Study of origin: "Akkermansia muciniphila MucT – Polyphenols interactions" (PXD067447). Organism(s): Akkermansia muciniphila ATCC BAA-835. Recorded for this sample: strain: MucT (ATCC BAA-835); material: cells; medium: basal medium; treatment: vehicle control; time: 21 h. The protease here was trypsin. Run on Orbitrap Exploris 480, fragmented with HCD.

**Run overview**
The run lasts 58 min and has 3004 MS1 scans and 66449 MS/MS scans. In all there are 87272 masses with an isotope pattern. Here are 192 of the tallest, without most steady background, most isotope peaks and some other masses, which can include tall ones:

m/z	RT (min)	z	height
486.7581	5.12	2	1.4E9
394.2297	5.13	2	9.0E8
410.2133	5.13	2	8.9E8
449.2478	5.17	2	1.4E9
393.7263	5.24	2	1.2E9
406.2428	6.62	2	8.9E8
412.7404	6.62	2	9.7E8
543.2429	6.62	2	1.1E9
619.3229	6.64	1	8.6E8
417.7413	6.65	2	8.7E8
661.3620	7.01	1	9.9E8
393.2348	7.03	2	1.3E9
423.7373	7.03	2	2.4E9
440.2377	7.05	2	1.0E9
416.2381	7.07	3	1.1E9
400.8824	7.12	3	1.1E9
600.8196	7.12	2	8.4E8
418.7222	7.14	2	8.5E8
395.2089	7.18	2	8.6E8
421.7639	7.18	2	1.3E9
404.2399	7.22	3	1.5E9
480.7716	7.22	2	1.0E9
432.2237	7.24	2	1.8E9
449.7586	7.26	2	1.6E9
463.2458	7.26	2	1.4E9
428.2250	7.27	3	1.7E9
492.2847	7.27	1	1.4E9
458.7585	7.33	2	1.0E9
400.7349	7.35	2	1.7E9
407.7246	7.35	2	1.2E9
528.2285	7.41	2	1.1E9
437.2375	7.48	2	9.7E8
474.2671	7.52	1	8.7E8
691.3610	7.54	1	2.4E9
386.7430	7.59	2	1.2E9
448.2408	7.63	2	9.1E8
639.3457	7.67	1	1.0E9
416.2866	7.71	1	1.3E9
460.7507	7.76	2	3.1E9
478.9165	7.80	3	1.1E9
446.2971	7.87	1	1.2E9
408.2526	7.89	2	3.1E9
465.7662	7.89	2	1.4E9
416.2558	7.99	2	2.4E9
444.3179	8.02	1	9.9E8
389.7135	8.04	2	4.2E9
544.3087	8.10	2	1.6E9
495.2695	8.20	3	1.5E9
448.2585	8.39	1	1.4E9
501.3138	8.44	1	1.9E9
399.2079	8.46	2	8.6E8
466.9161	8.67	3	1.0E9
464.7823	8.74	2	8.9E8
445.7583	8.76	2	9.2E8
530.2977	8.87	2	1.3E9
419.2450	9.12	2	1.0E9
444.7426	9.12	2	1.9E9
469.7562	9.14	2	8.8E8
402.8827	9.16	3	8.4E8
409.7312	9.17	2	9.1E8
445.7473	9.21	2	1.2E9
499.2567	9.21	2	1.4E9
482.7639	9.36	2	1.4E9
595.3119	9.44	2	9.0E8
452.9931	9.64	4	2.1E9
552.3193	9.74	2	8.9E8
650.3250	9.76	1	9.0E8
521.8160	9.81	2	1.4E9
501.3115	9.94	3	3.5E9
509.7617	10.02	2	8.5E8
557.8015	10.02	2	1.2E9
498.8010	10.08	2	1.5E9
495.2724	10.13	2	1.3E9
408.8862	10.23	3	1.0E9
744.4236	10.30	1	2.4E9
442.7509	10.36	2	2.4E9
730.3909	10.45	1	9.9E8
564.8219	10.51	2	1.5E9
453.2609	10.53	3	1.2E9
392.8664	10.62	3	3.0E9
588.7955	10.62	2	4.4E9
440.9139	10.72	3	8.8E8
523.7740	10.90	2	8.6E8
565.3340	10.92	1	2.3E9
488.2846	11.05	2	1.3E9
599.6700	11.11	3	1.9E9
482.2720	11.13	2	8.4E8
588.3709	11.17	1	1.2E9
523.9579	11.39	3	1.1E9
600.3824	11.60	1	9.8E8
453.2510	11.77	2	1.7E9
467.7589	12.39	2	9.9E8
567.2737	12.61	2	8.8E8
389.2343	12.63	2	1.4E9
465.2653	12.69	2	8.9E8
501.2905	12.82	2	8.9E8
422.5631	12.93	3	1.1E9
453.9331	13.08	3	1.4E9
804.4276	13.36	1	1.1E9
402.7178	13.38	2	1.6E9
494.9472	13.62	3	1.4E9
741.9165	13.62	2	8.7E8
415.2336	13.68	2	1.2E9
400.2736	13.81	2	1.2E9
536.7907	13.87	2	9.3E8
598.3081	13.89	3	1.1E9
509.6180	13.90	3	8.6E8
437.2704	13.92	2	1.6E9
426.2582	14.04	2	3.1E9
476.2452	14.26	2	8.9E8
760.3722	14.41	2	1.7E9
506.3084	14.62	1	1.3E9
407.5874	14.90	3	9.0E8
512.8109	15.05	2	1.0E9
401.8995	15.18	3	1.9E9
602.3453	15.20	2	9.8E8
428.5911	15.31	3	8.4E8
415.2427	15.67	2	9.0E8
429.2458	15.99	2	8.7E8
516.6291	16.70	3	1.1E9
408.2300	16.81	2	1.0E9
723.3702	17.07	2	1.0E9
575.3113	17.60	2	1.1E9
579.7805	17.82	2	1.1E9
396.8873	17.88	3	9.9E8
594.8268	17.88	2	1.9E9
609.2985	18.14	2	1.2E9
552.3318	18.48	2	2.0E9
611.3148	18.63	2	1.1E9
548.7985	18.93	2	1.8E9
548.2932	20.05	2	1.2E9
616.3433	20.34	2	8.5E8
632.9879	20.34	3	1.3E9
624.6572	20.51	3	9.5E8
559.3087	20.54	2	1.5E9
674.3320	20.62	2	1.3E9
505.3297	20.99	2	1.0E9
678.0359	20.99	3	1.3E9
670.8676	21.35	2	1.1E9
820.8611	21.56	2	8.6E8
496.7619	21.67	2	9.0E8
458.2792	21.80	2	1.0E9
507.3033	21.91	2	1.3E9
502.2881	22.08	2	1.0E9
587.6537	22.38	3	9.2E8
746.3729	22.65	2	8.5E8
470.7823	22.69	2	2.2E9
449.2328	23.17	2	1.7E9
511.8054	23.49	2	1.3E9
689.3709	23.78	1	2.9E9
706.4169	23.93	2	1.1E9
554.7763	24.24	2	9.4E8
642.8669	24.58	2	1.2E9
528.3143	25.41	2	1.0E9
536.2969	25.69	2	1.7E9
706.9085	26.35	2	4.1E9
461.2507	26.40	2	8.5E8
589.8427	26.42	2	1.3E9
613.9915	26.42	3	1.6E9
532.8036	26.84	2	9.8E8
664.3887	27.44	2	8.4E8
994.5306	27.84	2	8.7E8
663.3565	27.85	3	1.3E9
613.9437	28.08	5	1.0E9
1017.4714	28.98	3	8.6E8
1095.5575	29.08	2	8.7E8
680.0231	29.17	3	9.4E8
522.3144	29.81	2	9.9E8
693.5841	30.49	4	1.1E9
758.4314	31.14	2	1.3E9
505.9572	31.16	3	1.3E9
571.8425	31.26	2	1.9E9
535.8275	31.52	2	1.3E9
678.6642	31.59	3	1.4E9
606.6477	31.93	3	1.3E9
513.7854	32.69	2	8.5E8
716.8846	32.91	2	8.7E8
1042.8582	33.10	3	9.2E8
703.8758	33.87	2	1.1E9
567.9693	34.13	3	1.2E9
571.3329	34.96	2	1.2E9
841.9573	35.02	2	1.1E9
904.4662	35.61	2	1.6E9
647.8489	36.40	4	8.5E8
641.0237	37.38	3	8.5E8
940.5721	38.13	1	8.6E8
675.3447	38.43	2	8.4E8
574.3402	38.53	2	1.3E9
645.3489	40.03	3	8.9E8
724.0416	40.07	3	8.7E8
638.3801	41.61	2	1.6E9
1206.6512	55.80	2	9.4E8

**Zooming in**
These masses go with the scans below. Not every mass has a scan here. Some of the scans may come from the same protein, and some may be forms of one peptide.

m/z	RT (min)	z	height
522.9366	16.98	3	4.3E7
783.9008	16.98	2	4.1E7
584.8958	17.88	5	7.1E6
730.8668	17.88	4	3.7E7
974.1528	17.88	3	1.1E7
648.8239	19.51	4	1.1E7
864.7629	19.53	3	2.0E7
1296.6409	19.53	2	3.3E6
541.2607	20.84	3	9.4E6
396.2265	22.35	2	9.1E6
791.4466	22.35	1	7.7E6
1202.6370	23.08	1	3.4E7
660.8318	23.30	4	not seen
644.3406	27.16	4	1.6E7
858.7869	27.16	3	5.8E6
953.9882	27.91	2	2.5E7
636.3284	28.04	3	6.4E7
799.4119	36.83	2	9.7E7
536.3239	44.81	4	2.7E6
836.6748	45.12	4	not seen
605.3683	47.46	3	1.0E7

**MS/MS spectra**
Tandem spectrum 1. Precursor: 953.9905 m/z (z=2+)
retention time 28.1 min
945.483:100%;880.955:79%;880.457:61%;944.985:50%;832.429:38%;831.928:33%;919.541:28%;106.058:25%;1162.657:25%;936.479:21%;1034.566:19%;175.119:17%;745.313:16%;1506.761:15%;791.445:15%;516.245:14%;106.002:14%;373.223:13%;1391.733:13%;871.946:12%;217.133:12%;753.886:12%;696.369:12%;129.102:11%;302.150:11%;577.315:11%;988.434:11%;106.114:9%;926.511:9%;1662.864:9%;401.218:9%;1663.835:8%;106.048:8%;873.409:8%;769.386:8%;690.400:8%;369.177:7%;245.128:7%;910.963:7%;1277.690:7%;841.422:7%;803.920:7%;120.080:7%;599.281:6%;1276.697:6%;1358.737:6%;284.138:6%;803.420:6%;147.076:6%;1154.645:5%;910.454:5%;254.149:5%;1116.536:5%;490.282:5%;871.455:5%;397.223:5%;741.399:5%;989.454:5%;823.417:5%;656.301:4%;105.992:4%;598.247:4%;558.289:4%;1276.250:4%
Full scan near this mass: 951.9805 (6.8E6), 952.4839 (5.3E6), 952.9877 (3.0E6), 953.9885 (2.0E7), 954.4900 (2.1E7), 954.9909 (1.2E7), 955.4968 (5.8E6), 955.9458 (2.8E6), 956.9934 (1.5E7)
Candidates, best first:
  FPGVDNDKDKTLSAMLR | high, 99%
Source protein: Tetratricopeptide TPR_2 repeat protein (Amuc_0544, B2UP12)
Annotated peaks:
945.483:100% <parent-NH3^2>;880.955:79% <y16^2 M+1>;880.457:61% <y16^2>;944.985:50% <parent-H2O^2>;832.429:38% <y15^2 M+1>;831.928:33% <y15^2>;919.541:28% <y8>;106.058:25% <?>;1162.657:25% <y10>;936.479:21% <?>;1034.566:19% <y9>;175.119:17% <y1>;745.313:16% <b7>;1506.761:15% <y13>;791.445:15% <y7>;516.245:14% <b5>;106.002:14% <?>;373.223:13% <a4>;1391.733:13% <y12>;871.946:12% <y16-NH3^2>;217.133:12% <a2>;753.886:12% <y13^2>;696.369:12% <y12^2>;129.102:11% <?>;302.150:11% <b3>;577.315:11% <y5>;988.434:11% <b9>;106.114:9% <?>;926.511:9% <?>;1662.864:9% <y15>;401.218:9% <b4>;1663.835:8% <?>;106.048:8% <?>;873.409:8% <b8>;769.386:8% <?>;690.400:8% <y6>;369.177:7% <int. PGVD>;245.128:7% <b2>;910.963:7% <?>;1277.690:7% <y11>;841.422:7% <?>;803.920:7% <y14^2 M+1>;120.080:7% <imm(F)>;599.281:6% <?>;1276.697:6% <?>;1358.737:6% <?>;284.138:6% <b3-H2O>;803.420:6% <y14^2>;147.076:6% <?>;1154.645:5% <?>;910.454:5% <?>;254.149:5% <int. PGV>;1116.536:5% <b10>;490.282:5% <y4>;871.455:5% <y16-H2O^2>;397.223:5% <?>;741.399:5% <?>;989.454:5% <?>;823.417:5% <y15-NH3^2>;656.301:4% <?>;105.992:4% <?>;598.247:4% <int. PGVDND>;558.289:4% <?>;1276.250:4% <?>

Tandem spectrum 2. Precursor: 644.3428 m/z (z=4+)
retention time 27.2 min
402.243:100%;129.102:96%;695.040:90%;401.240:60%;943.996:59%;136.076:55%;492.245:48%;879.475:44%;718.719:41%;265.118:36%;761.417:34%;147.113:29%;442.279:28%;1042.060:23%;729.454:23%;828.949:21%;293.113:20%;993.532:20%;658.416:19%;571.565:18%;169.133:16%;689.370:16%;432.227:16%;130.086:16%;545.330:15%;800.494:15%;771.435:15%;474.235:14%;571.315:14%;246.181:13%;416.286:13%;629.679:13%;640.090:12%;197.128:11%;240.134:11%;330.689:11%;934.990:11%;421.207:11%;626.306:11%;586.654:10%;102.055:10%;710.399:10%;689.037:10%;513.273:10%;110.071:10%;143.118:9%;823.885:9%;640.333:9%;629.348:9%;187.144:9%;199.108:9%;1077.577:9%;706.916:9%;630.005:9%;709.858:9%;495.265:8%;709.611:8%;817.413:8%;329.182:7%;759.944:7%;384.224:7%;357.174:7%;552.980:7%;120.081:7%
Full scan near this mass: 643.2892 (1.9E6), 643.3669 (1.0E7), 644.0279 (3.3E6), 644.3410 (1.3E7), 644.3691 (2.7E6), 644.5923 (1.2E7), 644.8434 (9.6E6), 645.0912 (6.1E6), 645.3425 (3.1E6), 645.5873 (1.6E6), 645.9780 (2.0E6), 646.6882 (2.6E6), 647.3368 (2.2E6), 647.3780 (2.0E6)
Candidates, best first:
  YEKAPVETDEQRAEKAALEGLVK | high, 99%
Source protein: Tetratricopeptide TPR_2 repeat protein (Amuc_0544, B2UP12)
Annotated peaks:
402.243:100% <?>;129.102:96% <y1-H2O>;695.040:90% <y19^3>;401.240:60% <?>;943.996:59% <y17^2>;136.076:55% <imm(Y)>;492.245:48% <b4>;879.475:44% <y16^2>;718.719:41% <y20^3>;265.118:36% <a2>;761.417:34% <y21^3>;147.113:29% <y1>;442.279:28% <?>;1042.060:23% <y19^2>;729.454:23% <y7>;828.949:21% <y15^2>;293.113:20% <b2>;993.532:20% <y18^2>;658.416:19% <y6>;571.565:18% <y21^4 M+1>;169.133:16% <int. PV-CO>;689.370:16% <?>;432.227:16% <?>;130.086:16% <y1-NH3>;545.330:15% <y5>;800.494:15% <y8>;771.435:15% <y14^2>;474.235:14% <b4-H2O>;571.315:14% <y21^4>;246.181:13% <y2>;416.286:13% <y4>;629.679:13% <?>;640.090:12% <parent-NH3^4>;197.128:11% <int. PV>;240.134:11% <?>;330.689:11% <?>;934.990:11% <y17-H2O^2>;421.207:11% <b3>;626.306:11% <?>;586.654:10% <y16^3>;102.055:10% <imm(E)>;710.399:10% <?>;689.037:10% <?>;513.273:10% <?>;110.071:10% <?>;143.118:9% <?>;823.885:9% <b14^2>;640.333:9% <?>;629.348:9% <?>;187.144:9% <?>;199.108:9% <?>;1077.577:9% <y20^2>;706.916:9% <y13^2>;630.005:9% <?>;709.858:9% <?>;495.265:8% <?>;709.611:8% <?>;817.413:8% <b7>;329.182:7% <int. EKA>;759.944:7% <?>;384.224:7% <?>;357.174:7% <?>;552.980:7% <?>;120.081:7% <?>

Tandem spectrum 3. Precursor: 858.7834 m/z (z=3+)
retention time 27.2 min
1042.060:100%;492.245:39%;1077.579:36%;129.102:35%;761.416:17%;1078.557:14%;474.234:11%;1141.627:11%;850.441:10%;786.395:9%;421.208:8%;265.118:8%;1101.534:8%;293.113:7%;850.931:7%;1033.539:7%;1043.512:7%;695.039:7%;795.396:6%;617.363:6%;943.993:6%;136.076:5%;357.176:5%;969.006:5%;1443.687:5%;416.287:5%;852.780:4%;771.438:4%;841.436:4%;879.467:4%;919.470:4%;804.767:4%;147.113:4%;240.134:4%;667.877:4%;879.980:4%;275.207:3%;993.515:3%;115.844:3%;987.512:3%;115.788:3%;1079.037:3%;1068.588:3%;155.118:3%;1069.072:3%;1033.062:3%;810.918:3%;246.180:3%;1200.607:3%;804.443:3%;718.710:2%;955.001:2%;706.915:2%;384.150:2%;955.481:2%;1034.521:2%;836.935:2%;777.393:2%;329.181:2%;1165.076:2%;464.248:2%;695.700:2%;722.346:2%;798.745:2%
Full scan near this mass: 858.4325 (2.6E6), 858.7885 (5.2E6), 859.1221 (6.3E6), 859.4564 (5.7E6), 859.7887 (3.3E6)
The same neutral mass as scan 2, at another charge and at about the same time. The peaks in common include that scan's y13^2, y14^2, y16^2, y17^2, y18^2, y19^2, y20^2 and y21^3.
Candidates, best first:
  YEKAPVETDEQRAEKAALEGLVK | high, 99%
Source protein: Tetratricopeptide TPR_2 repeat protein (Amuc_0544, B2UP12)
Annotated peaks:
1042.060:100% <y19^2>;492.245:39% <b4>;1077.579:36% <y20^2>;129.102:35% <y1-H2O>;761.416:17% <y21^3>;1078.557:14% <?>;474.234:11% <b4-H2O>;1141.627:11% <y21^2>;850.441:10% <?>;786.395:9% <?>;421.208:8% <b3>;265.118:8% <a2>;1101.534:8% <?>;293.113:7% <b2>;850.931:7% <?>;1033.539:7% <y19-NH3^2>;1043.512:7% <?>;695.039:7% <?>;795.396:6% <?>;617.363:6% <?>;943.993:6% <y17^2>;136.076:5% <imm(Y)>;357.176:5% <?>;969.006:5% <?>;1443.687:5% <?>;416.287:5% <y4>;852.780:4% <parent-H2O^3>;771.438:4% <y14^2>;841.436:4% <?>;879.467:4% <y16^2>;919.470:4% <?>;804.767:4% <?>;147.113:4% <y1>;240.134:4% <?>;667.877:4% <?>;879.980:4% <?>;275.207:3% <?>;993.515:3% <y18^2>;115.844:3% <?>;987.512:3% <?>;115.788:3% <?>;1079.037:3% <?>;1068.588:3% <?>;155.118:3% <?>;1069.072:3% <y20-NH3^2>;1033.062:3% <y19-H2O^2>;810.918:3% <?>;246.180:3% <y2>;1200.607:3% <?>;804.443:3% <?>;718.710:2% <?>;955.001:2% <?>;706.915:2% <y13^2>;384.150:2% <?>;955.481:2% <?>;1034.521:2% <?>;836.935:2% <?>;777.393:2% <?>;329.181:2% <int. EKA>;1165.076:2% <b21^2>;464.248:2% <a4>;695.700:2% <?>;722.346:2% <?>;798.745:2% <?>

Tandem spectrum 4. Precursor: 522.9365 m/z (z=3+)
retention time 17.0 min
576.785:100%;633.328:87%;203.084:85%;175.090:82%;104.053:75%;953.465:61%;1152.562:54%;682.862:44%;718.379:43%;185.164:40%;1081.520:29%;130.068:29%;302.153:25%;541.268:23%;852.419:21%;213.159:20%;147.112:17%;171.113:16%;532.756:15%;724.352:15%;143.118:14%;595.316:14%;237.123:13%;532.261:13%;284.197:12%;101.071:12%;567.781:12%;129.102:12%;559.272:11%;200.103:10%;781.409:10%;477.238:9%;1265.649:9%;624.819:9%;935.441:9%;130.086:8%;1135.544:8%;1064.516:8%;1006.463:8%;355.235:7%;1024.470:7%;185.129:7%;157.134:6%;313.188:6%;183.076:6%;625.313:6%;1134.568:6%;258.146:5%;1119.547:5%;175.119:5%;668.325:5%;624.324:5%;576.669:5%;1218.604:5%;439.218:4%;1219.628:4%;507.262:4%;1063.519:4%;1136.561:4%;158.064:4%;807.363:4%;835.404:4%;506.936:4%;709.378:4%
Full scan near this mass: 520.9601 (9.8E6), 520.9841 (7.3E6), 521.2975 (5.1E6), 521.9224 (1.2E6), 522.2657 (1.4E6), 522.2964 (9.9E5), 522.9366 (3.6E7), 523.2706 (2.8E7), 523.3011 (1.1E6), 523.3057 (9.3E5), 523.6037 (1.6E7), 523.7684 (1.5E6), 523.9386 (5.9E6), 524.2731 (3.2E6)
Candidates, best first:
  MAVIAQTQERYEK | high, 99%
Source protein: Tetratricopeptide TPR_2 repeat protein (Amuc_0544, B2UP12)
Annotated peaks:
576.785:100% <y9^2>;633.328:87% <y10^2>;203.084:85% <b2>;175.090:82% <a2>;104.053:75% <imm(M)>;953.465:61% <y7>;1152.562:54% <y9>;682.862:44% <y11^2>;718.379:43% <y12^2>;185.164:40% <int. VI-CO>;1081.520:29% <y8>;130.068:29% <y2-NH3^2>;302.153:25% <b3>;541.268:23% <y8^2>;852.419:21% <y6>;213.159:20% <int. VI>;147.112:17% <y1>;171.113:16% <int. AV>;532.756:15% <y8-NH3^2>;724.352:15% <y5>;143.118:14% <int. AV-CO>;595.316:14% <y4>;237.123:13% <?>;532.261:13% <y8-H2O^2>;284.197:12% <int. AVI>;101.071:12% <imm(Q)>;567.781:12% <y9-H2O^2>;129.102:12% <y1-H2O>;559.272:11% <?>;200.103:10% <int. AQ>;781.409:10% <?>;477.238:9% <y7^2>;1265.649:9% <y10>;624.819:9% <y10-NH3^2>;935.441:9% <?>;130.086:8% <y1-NH3>;1135.544:8% <y9-NH3>;1064.516:8% <?>;1006.463:8% <?>;355.235:7% <int. AVIA>;1024.470:7% <?>;185.129:7% <int. IA>;157.134:6% <int. IA-CO>;313.188:6% <int. IAQ>;183.076:6% <?>;625.313:6% <?>;1134.568:6% <?>;258.146:5% <y2-H2O>;1119.547:5% <?>;175.119:5% <?>;668.325:5% <?>;624.324:5% <y10-H2O^2>;576.669:5% <?>;1218.604:5% <?>;439.218:4% <y3>;1219.628:4% <?>;507.262:4% <?>;1063.519:4% <y8-H2O>;1136.561:4% <?>;158.064:4% <?>;807.363:4% <?>;835.404:4% <y6-NH3>;506.936:4% <?>;709.378:4% <y12-H2O^2>

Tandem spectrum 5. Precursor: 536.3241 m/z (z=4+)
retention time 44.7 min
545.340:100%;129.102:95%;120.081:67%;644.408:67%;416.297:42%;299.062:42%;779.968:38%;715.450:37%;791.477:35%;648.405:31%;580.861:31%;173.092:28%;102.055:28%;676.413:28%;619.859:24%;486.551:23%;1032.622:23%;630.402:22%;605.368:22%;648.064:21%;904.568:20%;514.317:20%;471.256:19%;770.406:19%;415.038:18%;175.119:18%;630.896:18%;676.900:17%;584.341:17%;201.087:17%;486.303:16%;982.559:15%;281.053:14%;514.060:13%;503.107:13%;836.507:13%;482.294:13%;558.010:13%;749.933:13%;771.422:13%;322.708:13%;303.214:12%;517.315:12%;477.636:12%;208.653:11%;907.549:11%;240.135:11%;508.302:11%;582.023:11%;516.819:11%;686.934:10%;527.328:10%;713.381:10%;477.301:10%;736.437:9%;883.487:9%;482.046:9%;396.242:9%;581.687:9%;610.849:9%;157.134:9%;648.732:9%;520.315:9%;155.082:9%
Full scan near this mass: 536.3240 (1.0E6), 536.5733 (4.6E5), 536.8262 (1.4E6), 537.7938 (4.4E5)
Candidates, best first:
  AEKAALEGLVKQLFVELKR | high, 99%
Source protein: Tetratricopeptide TPR_2 repeat protein (Amuc_0544, B2UP12)
Annotated peaks:
545.340:100% <y4>;129.102:95% <?>;120.081:67% <imm(F)>;644.408:67% <y5>;416.297:42% <y3>;299.062:42% <?>;779.968:38% <y13^2>;715.450:37% <y12^2>;791.477:35% <y6>;648.405:31% <?>;580.861:31% <y9^2>;173.092:28% <a2>;102.055:28% <imm(E)>;676.413:28% <?>;619.859:24% <b12^2>;486.551:23% <y17^4 M+1>;1032.622:23% <y8>;630.402:22% <y10^2>;605.368:22% <y16^3>;648.064:21% <y17^3>;904.568:20% <y7>;514.317:20% <?>;471.256:19% <b5>;770.406:19% <b8>;415.038:18% <?>;175.119:18% <y1>;630.896:18% <?>;676.900:17% <?>;584.341:17% <b6>;201.087:17% <b2>;486.303:16% <y17^4>;982.559:15% <b10>;281.053:14% <?>;514.060:13% <?>;503.107:13% <?>;836.507:13% <y14^2>;482.294:13% <?>;558.010:13% <y14^3>;749.933:13% <b14^2>;771.422:13% <?>;322.708:13% <y5^2>;303.214:12% <y2>;517.315:12% <int. KQLF>;477.636:12% <y12^3 M+1>;208.653:11% <y3^2>;907.549:11% <y16^2>;240.135:11% <?>;508.302:11% <y8-NH3^2>;582.023:11% <y15^3 M+1>;516.819:11% <y8^2>;686.934:10% <y11^2>;527.328:10% <y4-H2O>;713.381:10% <b7>;477.301:10% <y12^3>;736.437:9% <?>;883.487:9% <b9>;482.046:9% <?>;396.242:9% <y6^2>;581.687:9% <y15^3>;610.849:9% <b12-H2O^2>;157.134:9% <?>;648.732:9% <?>;520.315:9% <y13^3>;155.082:9% <?>

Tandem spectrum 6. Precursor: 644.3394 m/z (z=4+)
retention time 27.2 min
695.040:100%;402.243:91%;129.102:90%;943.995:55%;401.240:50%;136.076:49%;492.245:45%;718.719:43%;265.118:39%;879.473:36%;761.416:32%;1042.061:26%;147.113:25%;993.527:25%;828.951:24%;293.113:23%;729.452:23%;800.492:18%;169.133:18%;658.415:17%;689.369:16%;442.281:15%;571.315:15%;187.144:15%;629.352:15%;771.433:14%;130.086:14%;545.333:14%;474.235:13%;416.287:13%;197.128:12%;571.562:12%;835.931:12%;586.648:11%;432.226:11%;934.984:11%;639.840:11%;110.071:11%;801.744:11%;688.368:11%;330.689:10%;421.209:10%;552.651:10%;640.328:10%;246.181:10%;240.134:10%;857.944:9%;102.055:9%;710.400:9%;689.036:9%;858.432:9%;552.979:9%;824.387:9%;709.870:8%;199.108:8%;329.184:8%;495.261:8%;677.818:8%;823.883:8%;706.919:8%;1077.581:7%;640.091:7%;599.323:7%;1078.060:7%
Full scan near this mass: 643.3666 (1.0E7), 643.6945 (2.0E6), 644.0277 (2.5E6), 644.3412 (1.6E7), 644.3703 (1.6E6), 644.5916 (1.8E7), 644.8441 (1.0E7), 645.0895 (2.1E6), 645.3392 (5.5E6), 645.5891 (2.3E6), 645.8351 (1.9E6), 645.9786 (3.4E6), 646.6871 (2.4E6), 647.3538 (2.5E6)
The same neutral mass as scan 3, at another charge and at about the same time. Shared peaks include scan 3's y13^2, y14^2, y16^2, y17^2, y18^2, y19^2, y20^2 and y21^3.
Candidates, best first:
  YEKAPVETDEQRAEKAALEGLVK | high, 99%
Source protein: Tetratricopeptide TPR_2 repeat protein (Amuc_0544, B2UP12)
Annotated peaks:
695.040:100% <y19^3>;402.243:91% <?>;129.102:90% <y1-H2O>;943.995:55% <y17^2>;401.240:50% <?>;136.076:49% <imm(Y)>;492.245:45% <b4>;718.719:43% <y20^3>;265.118:39% <a2>;879.473:36% <y16^2>;761.416:32% <y21^3>;1042.061:26% <y19^2>;147.113:25% <y1>;993.527:25% <y18^2>;828.951:24% <y15^2>;293.113:23% <b2>;729.452:23% <y7>;800.492:18% <y8>;169.133:18% <int. PV-CO>;658.415:17% <y6>;689.369:16% <?>;442.281:15% <?>;571.315:15% <y21^4>;187.144:15% <?>;629.352:15% <?>;771.433:14% <y14^2>;130.086:14% <y1-NH3>;545.333:14% <y5>;474.235:13% <b4-H2O>;416.287:13% <y4>;197.128:12% <int. PV>;571.562:12% <y21^4 M+1>;835.931:12% <?>;586.648:11% <y16^3>;432.226:11% <?>;934.984:11% <y17-H2O^2>;639.840:11% <parent-H2O^4>;110.071:11% <?>;801.744:11% <?>;688.368:11% <b6>;330.689:10% <?>;421.209:10% <b3>;552.651:10% <?>;640.328:10% <?>;246.181:10% <y2>;240.134:10% <?>;857.944:9% <?>;102.055:9% <imm(E)>;710.400:9% <?>;689.036:9% <?>;858.432:9% <?>;552.979:9% <?>;824.387:9% <b14^2 M+1>;709.870:8% <?>;199.108:8% <?>;329.184:8% <int. EKA>;495.261:8% <?>;677.818:8% <?>;823.883:8% <b14^2>;706.919:8% <y13^2>;1077.581:7% <y20^2>;640.091:7% <parent-NH3^4>;599.323:7% <?>;1078.060:7% <?>

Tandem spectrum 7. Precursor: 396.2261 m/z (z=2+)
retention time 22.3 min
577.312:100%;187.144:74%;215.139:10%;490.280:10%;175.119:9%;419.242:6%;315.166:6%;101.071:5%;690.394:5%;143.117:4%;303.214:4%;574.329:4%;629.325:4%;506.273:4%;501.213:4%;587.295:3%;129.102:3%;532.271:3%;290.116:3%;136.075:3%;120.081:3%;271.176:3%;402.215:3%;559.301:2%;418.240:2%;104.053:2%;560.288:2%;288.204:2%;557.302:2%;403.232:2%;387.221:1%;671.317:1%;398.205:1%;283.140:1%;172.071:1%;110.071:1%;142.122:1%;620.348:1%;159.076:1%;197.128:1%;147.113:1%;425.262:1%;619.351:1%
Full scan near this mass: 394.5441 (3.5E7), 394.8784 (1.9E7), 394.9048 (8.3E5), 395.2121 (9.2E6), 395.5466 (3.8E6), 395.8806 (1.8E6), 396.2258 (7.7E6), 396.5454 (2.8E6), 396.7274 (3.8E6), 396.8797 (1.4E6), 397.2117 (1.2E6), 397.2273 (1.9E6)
Compared with scan 1, this peptide measures about 1115.53 Da lighter. Shared peaks include scan 1's y1, y4, y5 and y6.
Candidates, best first:
  TLSAMLR | high, 99%
Source protein: Tetratricopeptide TPR_2 repeat protein (Amuc_0544, B2UP12)
Annotated peaks:
577.312:100% <y5>;187.144:74% <a2>;215.139:10% <b2>;490.280:10% <y4>;175.119:9% <y1>;419.242:6% <y3>;315.166:6% <?>;101.071:5% <?>;690.394:5% <y6>;143.117:4% <?>;303.214:4% <?>;574.329:4% <?>;629.325:4% <?>;506.273:4% <?>;501.213:4% <?>;587.295:3% <?>;129.102:3% <?>;532.271:3% <?>;290.116:3% <int. SAM>;136.075:3% <?>;120.081:3% <?>;271.176:3% <y2-NH3>;402.215:3% <y3-NH3>;559.301:2% <y5-H2O>;418.240:2% <?>;104.053:2% <imm(M)>;560.288:2% <y5-NH3>;288.204:2% <y2>;557.302:2% <?>;403.232:2% <?>;387.221:1% <parent-H2O^2>;671.317:1% <?>;398.205:1% <?>;283.140:1% <?>;172.071:1% <?>;110.071:1% <?>;142.122:1% <?>;620.348:1% <?>;159.076:1% <int. SA>;197.128:1% <b2-H2O>;147.113:1% <?>;425.262:1% <?>;619.351:1% <?>

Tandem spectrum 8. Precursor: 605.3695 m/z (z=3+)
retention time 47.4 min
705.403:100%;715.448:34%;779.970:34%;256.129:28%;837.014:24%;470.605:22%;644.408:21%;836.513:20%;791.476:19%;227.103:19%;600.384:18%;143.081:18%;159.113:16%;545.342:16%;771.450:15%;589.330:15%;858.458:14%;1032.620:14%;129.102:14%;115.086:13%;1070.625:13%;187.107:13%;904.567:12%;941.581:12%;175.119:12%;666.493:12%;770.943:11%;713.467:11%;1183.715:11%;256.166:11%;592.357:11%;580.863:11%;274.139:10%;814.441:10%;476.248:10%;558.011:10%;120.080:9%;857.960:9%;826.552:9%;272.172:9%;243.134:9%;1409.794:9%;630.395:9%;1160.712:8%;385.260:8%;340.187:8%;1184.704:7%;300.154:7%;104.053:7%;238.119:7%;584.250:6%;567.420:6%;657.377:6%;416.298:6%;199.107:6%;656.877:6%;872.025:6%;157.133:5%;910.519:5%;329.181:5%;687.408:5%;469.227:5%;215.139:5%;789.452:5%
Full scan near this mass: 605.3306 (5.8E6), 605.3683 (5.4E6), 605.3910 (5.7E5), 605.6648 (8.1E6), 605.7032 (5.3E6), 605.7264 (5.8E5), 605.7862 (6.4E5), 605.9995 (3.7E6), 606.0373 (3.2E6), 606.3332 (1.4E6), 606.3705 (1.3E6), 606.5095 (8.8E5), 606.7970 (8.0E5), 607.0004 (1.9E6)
Compared with scan 5, the neutral mass is about 328.18 Da lighter. Shared peaks include that scan's y7, y8, y9^2, y10^2, y12^2, y13^2, y14^2 and y14^3. Shifted by that mass: that scan's b6 to 256.17 (b3 here).
Candidates, best first:
  AALEGLVKQLFVELKR | high, 99%
Source protein: Tetratricopeptide TPR_2 repeat protein (Amuc_0544, B2UP12)
Annotated peaks:
705.403:100% <?>;715.448:34% <y12^2>;779.970:34% <y13^2>;256.129:28% <?>;837.014:24% <y14^2 M+1>;470.605:22% <?>;644.408:21% <y5>;836.513:20% <y14^2>;791.476:19% <y6>;227.103:19% <?>;600.384:18% <?>;143.081:18% <b2>;159.113:16% <?>;545.342:16% <y4>;771.450:15% <y13-NH3^2>;589.330:15% <?>;858.458:14% <?>;1032.620:14% <y8>;129.102:14% <?>;115.086:13% <a2>;1070.625:13% <?>;187.107:13% <?>;904.567:12% <y7>;941.581:12% <?>;175.119:12% <y1>;666.493:12% <?>;770.943:11% <?>;713.467:11% <?>;1183.715:11% <?>;256.166:11% <b3>;592.357:11% <?>;580.863:11% <y9^2>;274.139:10% <?>;814.441:10% <?>;476.248:10% <?>;558.011:10% <y14^3>;120.080:9% <imm(F)>;857.960:9% <?>;826.552:9% <?>;272.172:9% <?>;243.134:9% <?>;1409.794:9% <?>;630.395:9% <y10^2>;1160.712:8% <y9>;385.260:8% <?>;340.187:8% <?>;1184.704:7% <?>;300.154:7% <int. LEG>;104.053:7% <?>;238.119:7% <?>;584.250:6% <?>;567.420:6% <?>;657.377:6% <?>;416.298:6% <y3>;199.107:6% <?>;656.877:6% <?>;872.025:6% <y15^2>;157.133:5% <?>;910.519:5% <?>;329.181:5% <?>;687.408:5% <?>;469.227:5% <?>;215.139:5% <?>;789.452:5% <?>
Further peaks fit a co-eluting peptide: VSSMPELEDLLSKLPR (3+, m/z 605.33): 187.11 [b2] | 272.17 [y2] | 274.14 [b3] | 600.38 [y5] | 713.47 [y6] | 826.55 [y7] | 941.58 [y8] | 1070.63 [y9] | 1409.79 [y12]

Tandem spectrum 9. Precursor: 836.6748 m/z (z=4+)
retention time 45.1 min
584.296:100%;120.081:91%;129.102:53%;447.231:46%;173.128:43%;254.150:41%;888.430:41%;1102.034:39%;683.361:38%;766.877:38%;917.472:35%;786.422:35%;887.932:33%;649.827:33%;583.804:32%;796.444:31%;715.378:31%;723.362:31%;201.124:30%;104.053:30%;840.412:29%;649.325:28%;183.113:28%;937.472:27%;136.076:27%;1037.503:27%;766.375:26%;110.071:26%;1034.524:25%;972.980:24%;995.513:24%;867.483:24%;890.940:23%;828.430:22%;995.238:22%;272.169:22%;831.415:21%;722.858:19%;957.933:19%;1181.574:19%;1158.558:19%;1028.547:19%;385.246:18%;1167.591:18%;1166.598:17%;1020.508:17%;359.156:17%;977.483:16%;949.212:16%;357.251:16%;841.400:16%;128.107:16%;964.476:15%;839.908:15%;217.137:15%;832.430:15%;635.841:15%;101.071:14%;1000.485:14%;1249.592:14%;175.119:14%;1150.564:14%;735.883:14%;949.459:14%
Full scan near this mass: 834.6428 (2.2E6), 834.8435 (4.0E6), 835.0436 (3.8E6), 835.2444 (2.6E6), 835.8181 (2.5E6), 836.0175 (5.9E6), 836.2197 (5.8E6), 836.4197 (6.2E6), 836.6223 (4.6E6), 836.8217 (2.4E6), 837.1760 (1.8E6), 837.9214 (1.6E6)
Candidates, best first:
  KDDPKMTVLLEEAVNSYTKTYMAGNQALGR | fairly high, 90%
Source protein: Tetratricopeptide TPR_2 repeat protein (Amuc_0544, B2UP12)
Annotated peaks:
584.296:100% <b5>;120.081:91% <?>;129.102:53% <?>;447.231:46% <?>;173.128:43% <?>;254.150:41% <?>;888.430:41% <y16^2 M+1>;1102.034:39% <y20^2>;683.361:38% <?>;766.877:38% <?>;917.472:35% <y9>;786.422:35% <y8>;887.932:33% <y16^2>;649.827:33% <?>;583.804:32% <?>;796.444:31% <?>;715.378:31% <y7>;723.362:31% <?>;201.124:30% <?>;104.053:30% <imm(M)>;840.412:29% <?>;649.325:28% <?>;183.113:28% <?>;937.472:27% <y17^2>;136.076:27% <imm(Y)>;1037.503:27% <y19^2>;766.375:26% <?>;110.071:26% <?>;1034.524:25% <?>;972.980:24% <y18^2>;995.513:24% <?>;867.483:24% <?>;890.940:23% <?>;828.430:22% <?>;995.238:22% <?>;272.169:22% <?>;831.415:21% <?>;722.858:19% <?>;957.933:19% <?>;1181.574:19% <y11>;1158.558:19% <y21^2>;1028.547:19% <b9>;385.246:18% <?>;1167.591:18% <?>;1166.598:17% <?>;1020.508:17% <?>;359.156:17% <b3>;977.483:16% <?>;949.212:16% <?>;357.251:16% <?>;841.400:16% <?>;128.107:16% <?>;964.476:15% <y18-NH3^2>;839.908:15% <?>;217.137:15% <?>;832.430:15% <parent-NH3^4>;635.841:15% <b11^2>;101.071:14% <imm(Q)>;1000.485:14% <b27^3>;1249.592:14% <?>;175.119:14% <y1>;1150.564:14% <?>;735.883:14% <b13^2>;949.459:14% <?>

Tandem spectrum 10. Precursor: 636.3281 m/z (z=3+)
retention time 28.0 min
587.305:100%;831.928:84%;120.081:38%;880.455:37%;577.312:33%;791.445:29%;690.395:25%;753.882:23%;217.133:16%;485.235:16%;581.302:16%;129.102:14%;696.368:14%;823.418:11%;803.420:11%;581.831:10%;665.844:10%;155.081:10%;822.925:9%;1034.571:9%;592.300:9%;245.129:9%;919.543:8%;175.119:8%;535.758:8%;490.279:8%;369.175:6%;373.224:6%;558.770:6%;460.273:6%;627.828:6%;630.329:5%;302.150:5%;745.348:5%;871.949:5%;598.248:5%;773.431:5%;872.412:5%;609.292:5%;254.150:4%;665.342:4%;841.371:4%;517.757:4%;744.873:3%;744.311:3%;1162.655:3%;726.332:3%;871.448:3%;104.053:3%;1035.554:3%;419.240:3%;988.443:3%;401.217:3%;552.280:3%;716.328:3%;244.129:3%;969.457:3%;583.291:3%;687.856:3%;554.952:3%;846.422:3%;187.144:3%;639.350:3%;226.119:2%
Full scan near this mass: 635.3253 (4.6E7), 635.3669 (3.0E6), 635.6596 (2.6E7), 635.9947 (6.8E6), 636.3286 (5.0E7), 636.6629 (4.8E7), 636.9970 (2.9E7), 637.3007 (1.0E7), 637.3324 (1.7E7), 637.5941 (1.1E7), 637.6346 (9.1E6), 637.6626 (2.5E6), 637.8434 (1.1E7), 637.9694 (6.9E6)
Same neutral mass as scan 1, at another charge and at about the same time. Recurring here: that scan's y8, y9, y10, y12^2, y13^2, y14^2, y15^2 and y16^2.
Candidates, best first:
  FPGVDNDKDKTLSAMLR | high, 99%
Source protein: Tetratricopeptide TPR_2 repeat protein (Amuc_0544, B2UP12)
Annotated peaks:
587.305:100% <y16^3>;831.928:84% <y15^2>;120.081:38% <imm(F)>;880.455:37% <y16^2>;577.312:33% <y5>;791.445:29% <y7>;690.395:25% <y6>;753.882:23% <y13^2>;217.133:16% <a2>;485.235:16% <?>;581.302:16% <?>;129.102:14% <?>;696.368:14% <y12^2>;823.418:11% <y15-NH3^2>;803.420:11% <y14^2>;581.831:10% <y10^2>;665.844:10% <b12^2>;155.081:10% <int. PG>;822.925:9% <y15-H2O^2>;1034.571:9% <y9>;592.300:9% <?>;245.129:9% <b2>;919.543:8% <y8>;175.119:8% <y1>;535.758:8% <?>;490.279:8% <y4>;369.175:6% <int. PGVD>;373.224:6% <a4>;558.770:6% <b10^2>;460.273:6% <y8^2>;627.828:6% <?>;630.329:5% <parent-H2O^3>;302.150:5% <b3>;745.348:5% <?>;871.949:5% <y16-NH3^2>;598.248:5% <int. PGVDND>;773.431:5% <y7-H2O>;872.412:5% <?>;609.292:5% <b11^2>;254.150:4% <int. PGV>;665.342:4% <?>;841.371:4% <?>;517.757:4% <?>;744.873:3% <b14^2>;744.311:3% <?>;1162.655:3% <y10>;726.332:3% <?>;871.448:3% <y16-H2O^2>;104.053:3% <imm(M)>;1035.554:3% <?>;419.240:3% <y3>;988.443:3% <b9>;401.217:3% <b4>;552.280:3% <?>;716.328:3% <?>;244.129:3% <int. DK>;969.457:3% <?>;583.291:3% <?>;687.856:3% <y12-NH3^2>;554.952:3% <y15^3>;846.422:3% <?>;187.144:3% <?>;639.350:3% <y11^2>;226.119:2% <?>

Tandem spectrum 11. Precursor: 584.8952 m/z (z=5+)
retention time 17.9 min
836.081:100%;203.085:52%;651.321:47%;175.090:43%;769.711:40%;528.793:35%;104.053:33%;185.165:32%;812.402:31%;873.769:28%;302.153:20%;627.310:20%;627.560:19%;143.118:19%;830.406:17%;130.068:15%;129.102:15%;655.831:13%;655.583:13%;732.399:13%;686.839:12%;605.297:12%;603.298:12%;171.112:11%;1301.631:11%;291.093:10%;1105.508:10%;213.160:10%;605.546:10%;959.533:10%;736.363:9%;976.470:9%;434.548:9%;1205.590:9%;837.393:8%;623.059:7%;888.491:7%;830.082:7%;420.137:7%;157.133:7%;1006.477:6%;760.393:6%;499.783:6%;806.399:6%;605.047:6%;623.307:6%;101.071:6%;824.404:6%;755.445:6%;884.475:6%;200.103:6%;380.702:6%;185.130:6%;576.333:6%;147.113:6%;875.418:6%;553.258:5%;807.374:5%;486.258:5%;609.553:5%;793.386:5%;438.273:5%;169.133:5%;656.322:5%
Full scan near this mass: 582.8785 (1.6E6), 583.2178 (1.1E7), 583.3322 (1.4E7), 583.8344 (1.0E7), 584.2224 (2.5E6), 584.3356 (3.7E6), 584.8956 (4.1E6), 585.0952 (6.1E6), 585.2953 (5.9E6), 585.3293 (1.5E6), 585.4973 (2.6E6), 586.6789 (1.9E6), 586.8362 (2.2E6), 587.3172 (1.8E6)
Compared with scan 4, the neutral mass is about 1353.65 Da heavier. The peaks in common include that scan's b2, b3 and y1.
Candidates, best first:
  MAVIAQTQERYEKAPVETDEQRAEK | high, 99%
Source protein: Tetratricopeptide TPR_2 repeat protein (Amuc_0544, B2UP12)
Annotated peaks:
836.081:100% <y21^3>;203.085:52% <b2>;651.321:47% <y11^2>;175.090:43% <a2>;769.711:40% <y19^3>;528.793:35% <?>;104.053:33% <imm(M)>;185.165:32% <int. VI-CO>;812.402:31% <y20^3>;873.769:28% <y22^3>;302.153:20% <b3>;627.310:20% <?>;627.560:19% <?>;143.118:19% <int. AV-CO>;830.406:17% <?>;130.068:15% <y2-NH3^2>;129.102:15% <y1-H2O>;655.831:13% <?>;655.583:13% <?>;732.399:13% <?>;686.839:12% <y12^2>;605.297:12% <?>;603.298:12% <?>;171.112:11% <int. AV>;1301.631:11% <y11>;291.093:10% <?>;1105.508:10% <y9>;213.160:10% <int. VI>;605.546:10% <?>;959.533:10% <?>;736.363:9% <?>;976.470:9% <y8>;434.548:9% <y11^3>;1205.590:9% <?>;837.393:8% <?>;623.059:7% <?>;888.491:7% <?>;830.082:7% <?>;420.137:7% <?>;157.133:7% <int. IA-CO>;1006.477:6% <?>;760.393:6% <y6>;499.783:6% <?>;806.399:6% <y14-H2O^2>;605.047:6% <?>;623.307:6% <?>;101.071:6% <imm(Q)>;824.404:6% <?>;755.445:6% <?>;884.475:6% <?>;200.103:6% <int. AQ>;380.702:6% <y6^2>;185.130:6% <int. IA>;576.333:6% <?>;147.113:6% <y1>;875.418:6% <y7>;553.258:5% <y9^2>;807.374:5% <?>;486.258:5% <?>;609.553:5% <?>;793.386:5% <?>;438.273:5% <?>;169.133:5% <?>;656.322:5% <?>

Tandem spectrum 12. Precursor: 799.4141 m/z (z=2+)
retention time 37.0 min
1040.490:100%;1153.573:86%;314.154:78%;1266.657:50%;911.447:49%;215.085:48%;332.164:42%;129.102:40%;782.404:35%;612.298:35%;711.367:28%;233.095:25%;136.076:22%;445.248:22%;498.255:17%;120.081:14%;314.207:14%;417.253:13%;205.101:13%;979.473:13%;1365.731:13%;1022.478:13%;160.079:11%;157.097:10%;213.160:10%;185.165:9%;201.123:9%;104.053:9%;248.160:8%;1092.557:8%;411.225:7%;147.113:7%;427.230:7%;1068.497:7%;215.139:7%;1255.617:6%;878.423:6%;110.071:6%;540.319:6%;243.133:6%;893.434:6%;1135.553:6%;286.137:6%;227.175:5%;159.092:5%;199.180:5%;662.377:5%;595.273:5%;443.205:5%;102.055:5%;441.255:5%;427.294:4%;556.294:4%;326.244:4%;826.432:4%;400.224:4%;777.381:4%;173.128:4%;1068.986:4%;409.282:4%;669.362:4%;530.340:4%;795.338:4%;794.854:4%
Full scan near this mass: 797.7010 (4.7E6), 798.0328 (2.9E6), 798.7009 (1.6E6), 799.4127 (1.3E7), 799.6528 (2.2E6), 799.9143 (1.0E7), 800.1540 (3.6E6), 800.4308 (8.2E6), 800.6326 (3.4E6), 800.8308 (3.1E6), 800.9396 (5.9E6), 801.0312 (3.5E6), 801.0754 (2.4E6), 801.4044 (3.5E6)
Candidates, best first:
  MTVLLEEAVNSYTK | high, 99%
Source protein: Tetratricopeptide TPR_2 repeat protein (Amuc_0544, B2UP12)
Annotated peaks:
1040.490:100% <y9>;1153.573:86% <y10>;314.154:78% <b3-H2O>;1266.657:50% <y11>;911.447:49% <y8>;215.085:48% <b2-H2O>;332.164:42% <b3>;129.102:40% <y1-H2O>;782.404:35% <y7>;612.298:35% <y5>;711.367:28% <y6>;233.095:25% <b2>;136.076:22% <imm(Y)>;445.248:22% <b4>;498.255:17% <y4>;120.081:14% <?>;314.207:14% <int. TVL>;417.253:13% <a4>;205.101:13% <a2>;979.473:13% <?>;1365.731:13% <y12>;1022.478:13% <y9-H2O>;160.079:11% <?>;157.097:10% <?>;213.160:10% <int. VL>;185.165:9% <int. VL-CO>;201.123:9% <int. TV>;104.053:9% <imm(M)>;248.160:8% <y2>;1092.557:8% <?>;411.225:7% <y3>;147.113:7% <y1>;427.230:7% <?>;1068.497:7% <?>;215.139:7% <int. LE-CO>;1255.617:6% <?>;878.423:6% <?>;110.071:6% <?>;540.319:6% <b5-H2O>;243.133:6% <int. LE>;893.434:6% <y8-H2O>;1135.553:6% <y10-H2O>;286.137:6% <?>;227.175:5% <int. LL>;159.092:5% <?>;199.180:5% <int. LL-CO>;662.377:5% <?>;595.273:5% <y5-NH3>;443.205:5% <?>;102.055:5% <imm(E)>;441.255:5% <?>;427.294:4% <int. TVLL>;556.294:4% <?>;326.244:4% <int. VLL>;826.432:4% <?>;400.224:4% <?>;777.381:4% <?>;173.128:4% <int. TV-CO>;1068.986:4% <?>;409.282:4% <?>;669.362:4% <b6-H2O>;530.340:4% <?>;795.338:4% <?>;794.854:4% <?>

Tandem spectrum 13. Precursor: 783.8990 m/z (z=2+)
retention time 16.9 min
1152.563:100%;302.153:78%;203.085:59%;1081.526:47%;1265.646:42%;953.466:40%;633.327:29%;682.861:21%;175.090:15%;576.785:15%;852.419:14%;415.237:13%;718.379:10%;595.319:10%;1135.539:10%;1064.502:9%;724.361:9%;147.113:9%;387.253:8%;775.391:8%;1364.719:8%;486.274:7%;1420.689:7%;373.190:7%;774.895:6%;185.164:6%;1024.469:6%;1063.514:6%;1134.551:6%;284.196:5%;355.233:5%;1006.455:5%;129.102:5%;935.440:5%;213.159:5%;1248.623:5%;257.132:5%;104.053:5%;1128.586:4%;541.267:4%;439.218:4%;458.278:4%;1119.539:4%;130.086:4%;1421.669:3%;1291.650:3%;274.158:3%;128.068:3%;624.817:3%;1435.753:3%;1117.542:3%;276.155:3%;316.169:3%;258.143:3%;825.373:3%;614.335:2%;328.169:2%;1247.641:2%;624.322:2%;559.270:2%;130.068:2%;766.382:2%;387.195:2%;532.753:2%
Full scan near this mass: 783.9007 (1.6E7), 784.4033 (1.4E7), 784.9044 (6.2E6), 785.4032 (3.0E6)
The same neutral mass as scan 4, at another charge and at about the same time. Shared peaks include that scan's y8, y8^2, y9, y9^2, y10, y10^2, y11^2 and y12^2.
Candidates, best first:
  MAVIAQTQERYEK | high, 99%
Source protein: Tetratricopeptide TPR_2 repeat protein (Amuc_0544, B2UP12)
Annotated peaks:
1152.563:100% <y9>;302.153:78% <b3>;203.085:59% <b2>;1081.526:47% <y8>;1265.646:42% <y10>;953.466:40% <y7>;633.327:29% <y10^2>;682.861:21% <y11^2>;175.090:15% <a2>;576.785:15% <y9^2>;852.419:14% <y6>;415.237:13% <b4>;718.379:10% <y12^2>;595.319:10% <y4>;1135.539:10% <y9-NH3>;1064.502:9% <y8-NH3>;724.361:9% <y5>;147.113:9% <y1>;387.253:8% <?>;775.391:8% <parent-NH3^2>;1364.719:8% <y11>;486.274:7% <b5>;1420.689:7% <b12>;373.190:7% <?>;774.895:6% <parent-H2O^2>;185.164:6% <int. VI-CO>;1024.469:6% <?>;1063.514:6% <y8-H2O>;1134.551:6% <y9-H2O>;284.196:5% <int. AVI>;355.233:5% <int. AVIA>;1006.455:5% <?>;129.102:5% <y1-H2O>;935.440:5% <?>;213.159:5% <int. VI>;1248.623:5% <y10-NH3>;257.132:5% <?>;104.053:5% <imm(M)>;1128.586:4% <b10>;541.267:4% <y8^2>;439.218:4% <y3>;458.278:4% <a5>;1119.539:4% <?>;130.086:4% <y1-NH3>;1421.669:3% <?>;1291.650:3% <b11>;274.158:3% <a3>;128.068:3% <?>;624.817:3% <y10-NH3^2>;1435.753:3% <y12>;1117.542:3% <?>;276.155:3% <y2>;316.169:3% <?>;258.143:3% <y2-H2O>;825.373:3% <?>;614.335:2% <b6>;328.169:2% <?>;1247.641:2% <y10-H2O>;624.322:2% <y10-H2O^2>;559.270:2% <?>;130.068:2% <?>;766.382:2% <?>;387.195:2% <?>;532.753:2% <y8-NH3^2>

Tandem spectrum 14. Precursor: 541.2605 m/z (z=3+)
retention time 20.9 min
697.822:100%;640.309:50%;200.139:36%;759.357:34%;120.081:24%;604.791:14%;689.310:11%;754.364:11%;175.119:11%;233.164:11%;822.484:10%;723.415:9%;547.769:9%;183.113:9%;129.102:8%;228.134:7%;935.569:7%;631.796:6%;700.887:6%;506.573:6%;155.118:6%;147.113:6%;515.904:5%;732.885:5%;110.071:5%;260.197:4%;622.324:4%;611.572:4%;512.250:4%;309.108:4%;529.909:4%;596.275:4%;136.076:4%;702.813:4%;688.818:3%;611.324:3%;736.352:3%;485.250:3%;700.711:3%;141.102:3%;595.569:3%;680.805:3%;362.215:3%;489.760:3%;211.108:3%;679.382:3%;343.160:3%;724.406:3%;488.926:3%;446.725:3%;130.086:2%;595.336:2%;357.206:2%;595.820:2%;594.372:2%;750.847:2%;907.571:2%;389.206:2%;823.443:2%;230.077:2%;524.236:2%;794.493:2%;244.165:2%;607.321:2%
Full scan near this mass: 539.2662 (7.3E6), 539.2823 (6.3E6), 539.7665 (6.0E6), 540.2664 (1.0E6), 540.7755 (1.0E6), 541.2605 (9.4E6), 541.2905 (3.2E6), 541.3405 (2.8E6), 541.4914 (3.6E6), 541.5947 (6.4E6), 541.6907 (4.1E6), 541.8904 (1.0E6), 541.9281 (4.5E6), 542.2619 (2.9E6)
Candidates, best first:
  NLDANAMRNHFYR | high, 99%
Source protein: Tetratricopeptide TPR_2 repeat protein (Amuc_0544, B2UP12)
Annotated peaks:
697.822:100% <y11^2>;640.309:50% <y10^2>;200.139:36% <a2>;759.357:34% <?>;120.081:24% <imm(F)>;604.791:14% <y9^2>;689.310:11% <y11-NH3^2>;754.364:11% <y12^2>;175.119:11% <y1>;233.164:11% <?>;822.484:10% <?>;723.415:9% <?>;547.769:9% <y8^2>;183.113:9% <?>;129.102:8% <?>;228.134:7% <b2>;935.569:7% <?>;631.796:6% <y10-NH3^2>;700.887:6% <?>;506.573:6% <?>;155.118:6% <?>;147.113:6% <?>;515.904:5% <?>;732.885:5% <?>;110.071:5% <imm(H)>;260.197:4% <?>;622.324:4% <?>;611.572:4% <?>;512.250:4% <y7^2>;309.108:4% <?>;529.909:4% <?>;596.275:4% <y9-NH3^2>;136.076:4% <imm(Y)>;702.813:4% <?>;688.818:3% <y11-H2O^2>;611.324:3% <?>;736.352:3% <y5>;485.250:3% <y3>;700.711:3% <?>;141.102:3% <?>;595.569:3% <?>;680.805:3% <?>;362.215:3% <?>;489.760:3% <?>;211.108:3% <b2-NH3>;679.382:3% <?>;343.160:3% <b3>;724.406:3% <?>;488.926:3% <?>;446.725:3% <y6^2>;130.086:2% <?>;595.336:2% <?>;357.206:2% <?>;595.820:2% <?>;594.372:2% <?>;750.847:2% <?>;907.571:2% <?>;389.206:2% <?>;823.443:2% <?>;230.077:2% <?>;524.236:2% <?>;794.493:2% <?>;244.165:2% <?>;607.321:2% <?>
Further peaks fit a co-eluting peptide: RLPVQEVLK (2+, m/z 541.34): 147.11 [y1] | 260.20 [y2] | 594.37 [b5] | 723.42 [b6] | 822.48 [b7] | 935.57 [b8]

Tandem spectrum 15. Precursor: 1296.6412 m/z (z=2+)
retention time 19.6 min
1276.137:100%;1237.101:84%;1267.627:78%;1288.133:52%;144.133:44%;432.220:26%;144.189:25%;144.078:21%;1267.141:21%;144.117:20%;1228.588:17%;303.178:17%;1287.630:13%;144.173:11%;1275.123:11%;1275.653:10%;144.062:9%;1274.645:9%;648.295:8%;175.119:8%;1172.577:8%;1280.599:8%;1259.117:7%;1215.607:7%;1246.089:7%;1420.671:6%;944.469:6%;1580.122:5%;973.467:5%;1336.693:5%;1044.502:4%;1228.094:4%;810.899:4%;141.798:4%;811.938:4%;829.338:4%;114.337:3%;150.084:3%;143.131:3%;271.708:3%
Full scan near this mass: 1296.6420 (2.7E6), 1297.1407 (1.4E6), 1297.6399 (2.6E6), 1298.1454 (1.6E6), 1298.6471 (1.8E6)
Against scan 11, the neutral mass is about 328.17 Da lighter. Shifted by that mass: that scan's y6 to 432.22 (y3 here), y8 to 648.30 (y5 here), y11 to 973.47 (y8 here).
Candidates, best first:
  MAVIAQTQERYEKAPVETDEQR | fairly high, 90%
Source protein: Tetratricopeptide TPR_2 repeat protein (Amuc_0544, B2UP12)
Annotated peaks:
1276.137:100% <?>;1237.101:84% <?>;1267.627:78% <?>;1288.133:52% <parent-NH3^2>;144.133:44% <?>;432.220:26% <y3>;144.189:25% <?>;144.078:21% <?>;1267.141:21% <?>;144.117:20% <?>;1228.588:17% <?>;303.178:17% <y2>;1287.630:13% <parent-H2O^2>;144.173:11% <?>;1275.123:11% <?>;1275.653:10% <?>;144.062:9% <?>;1274.645:9% <?>;648.295:8% <y5>;175.119:8% <y1>;1172.577:8% <y10>;1280.599:8% <?>;1259.117:7% <?>;1215.607:7% <?>;1246.089:7% <?>;1420.671:6% <b12>;944.469:6% <?>;1580.122:5% <?>;973.467:5% <y8>;1336.693:5% <?>;1044.502:4% <y9>;1228.094:4% <?>;810.899:4% <y13^2>;141.798:4% <?>;811.938:4% <?>;829.338:4% <?>;114.337:3% <?>;150.084:3% <?>;143.131:3% <?>;271.708:3% <?>

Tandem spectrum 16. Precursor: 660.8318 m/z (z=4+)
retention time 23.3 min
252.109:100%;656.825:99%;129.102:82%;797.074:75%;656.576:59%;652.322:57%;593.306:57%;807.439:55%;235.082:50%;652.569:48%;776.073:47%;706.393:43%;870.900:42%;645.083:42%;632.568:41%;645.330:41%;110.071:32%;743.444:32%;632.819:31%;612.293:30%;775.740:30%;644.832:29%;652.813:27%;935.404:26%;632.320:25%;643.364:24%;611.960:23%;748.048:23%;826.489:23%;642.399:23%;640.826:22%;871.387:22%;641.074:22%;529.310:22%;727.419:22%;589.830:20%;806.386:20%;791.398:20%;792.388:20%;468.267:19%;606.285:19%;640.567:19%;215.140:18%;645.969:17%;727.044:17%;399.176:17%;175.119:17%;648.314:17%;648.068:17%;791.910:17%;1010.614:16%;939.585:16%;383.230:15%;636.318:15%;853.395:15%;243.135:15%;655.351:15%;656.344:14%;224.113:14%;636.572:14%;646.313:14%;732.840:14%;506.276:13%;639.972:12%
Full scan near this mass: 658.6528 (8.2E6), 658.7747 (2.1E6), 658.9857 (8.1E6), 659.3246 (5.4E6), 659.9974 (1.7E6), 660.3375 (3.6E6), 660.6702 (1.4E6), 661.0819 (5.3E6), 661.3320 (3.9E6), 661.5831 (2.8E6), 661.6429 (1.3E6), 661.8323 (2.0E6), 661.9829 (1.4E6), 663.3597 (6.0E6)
Candidates, best first:
  NHFYRFPGVDNDKDKTLSAM(+15.99)LR | fairly high, 90%
Source protein: Tetratricopeptide TPR_2 repeat protein (Amuc_0544, B2UP12)
Annotated peaks:
252.109:100% <b2>;656.825:99% <parent-NH3^4 M+1>;129.102:82% <?>;797.074:75% <y20^3>;656.576:59% <parent-NH3^4>;652.322:57% <?>;593.306:57% <y5>;807.439:55% <y7>;235.082:50% <b2-NH3>;652.569:48% <?>;776.073:47% <?>;706.393:43% <y6>;870.900:42% <?>;645.083:42% <parent-CH4SO^4 M+1>;632.568:41% <y21^4 M+1>;645.330:41% <parent-CH4SO^4 M+2>;110.071:32% <imm(H)>;743.444:32% <y7-CH4SO>;632.819:31% <y21^4 M+2>;612.293:30% <b15^3 M+1>;775.740:30% <?>;644.832:29% <parent-CH4SO^4>;652.813:27% <?>;935.404:26% <?>;632.320:25% <y21^4>;643.364:24% <?>;611.960:23% <b15^3>;748.048:23% <y19^3>;826.489:23% <?>;642.399:23% <?>;640.826:22% <?>;871.387:22% <?>;641.074:22% <?>;529.310:22% <y5-CH4SO>;727.419:22% <?>;589.830:20% <y10^2>;806.386:20% <?>;791.398:20% <?>;792.388:20% <?>;468.267:19% <y8^2>;606.285:19% <?>;640.567:19% <?>;215.140:18% <?>;645.969:17% <?>;727.044:17% <?>;399.176:17% <b3>;175.119:17% <y1>;648.314:17% <?>;648.068:17% <?>;791.910:17% <?>;1010.614:16% <?>;939.585:16% <?>;383.230:15% <?>;636.318:15% <?>;853.395:15% <b14^2>;243.135:15% <?>;655.351:15% <?>;656.344:14% <?>;224.113:14% <a2>;636.572:14% <?>;646.313:14% <?>;732.840:14% <?>;506.276:13% <y4>;639.972:12% <?>

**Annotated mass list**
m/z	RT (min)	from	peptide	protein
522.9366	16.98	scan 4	MAVIAQTQERYEK	Tetratricopeptide TPR_2 repeat protein (B2UP12)
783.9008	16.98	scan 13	MAVIAQTQERYEK	Tetratricopeptide TPR_2 repeat protein (B2UP12)
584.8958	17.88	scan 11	MAVIAQTQERYEKAPVETDEQRAEK	Tetratricopeptide TPR_2 repeat protein (B2UP12)
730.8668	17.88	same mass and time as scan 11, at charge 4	MAVIAQTQERYEKAPVETDEQRAEK	Tetratricopeptide TPR_2 repeat protein (B2UP12)
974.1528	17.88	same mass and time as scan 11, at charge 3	MAVIAQTQERYEKAPVETDEQRAEK	Tetratricopeptide TPR_2 repeat protein (B2UP12)
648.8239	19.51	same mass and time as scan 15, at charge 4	MAVIAQTQERYEKAPVETDEQR	Tetratricopeptide TPR_2 repeat protein (B2UP12)
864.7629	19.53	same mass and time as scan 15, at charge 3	MAVIAQTQERYEKAPVETDEQR	Tetratricopeptide TPR_2 repeat protein (B2UP12)
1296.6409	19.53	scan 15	MAVIAQTQERYEKAPVETDEQR	Tetratricopeptide TPR_2 repeat protein (B2UP12)
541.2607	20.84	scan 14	NLDANAMRNHFYR	Tetratricopeptide TPR_2 repeat protein (B2UP12)
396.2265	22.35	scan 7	TLSAMLR	Tetratricopeptide TPR_2 repeat protein (B2UP12)
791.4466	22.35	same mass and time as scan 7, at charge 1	TLSAMLR	Tetratricopeptide TPR_2 repeat protein (B2UP12)
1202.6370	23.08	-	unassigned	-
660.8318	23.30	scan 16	NHFYRFPGVDNDKDKTLSAM(+15.99)LR	Tetratricopeptide TPR_2 repeat protein (B2UP12)
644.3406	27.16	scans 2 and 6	YEKAPVETDEQRAEKAALEGLVK	Tetratricopeptide TPR_2 repeat protein (B2UP12)
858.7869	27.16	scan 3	YEKAPVETDEQRAEKAALEGLVK	Tetratricopeptide TPR_2 repeat protein (B2UP12)
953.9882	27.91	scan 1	FPGVDNDKDKTLSAMLR	Tetratricopeptide TPR_2 repeat protein (B2UP12)
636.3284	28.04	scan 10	FPGVDNDKDKTLSAMLR	Tetratricopeptide TPR_2 repeat protein (B2UP12)
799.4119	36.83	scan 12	MTVLLEEAVNSYTK	Tetratricopeptide TPR_2 repeat protein (B2UP12)
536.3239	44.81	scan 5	AEKAALEGLVKQLFVELKR	Tetratricopeptide TPR_2 repeat protein (B2UP12)
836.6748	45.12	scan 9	KDDPKMTVLLEEAVNSYTKTYMAGNQALGR	Tetratricopeptide TPR_2 repeat protein (B2UP12)
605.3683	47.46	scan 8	AALEGLVKQLFVELKR	Tetratricopeptide TPR_2 repeat protein (B2UP12)

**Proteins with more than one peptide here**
- Scans 1, 2, 3, 4, 5, 6, 7, 8, 9, 10, 11, 12, 13, 14, 15 and 16: 12 peptides of Tetratricopeptide TPR_2 repeat protein (Amuc_0544, B2UP12). These scans cover residues 704-804 of its 1077 residues.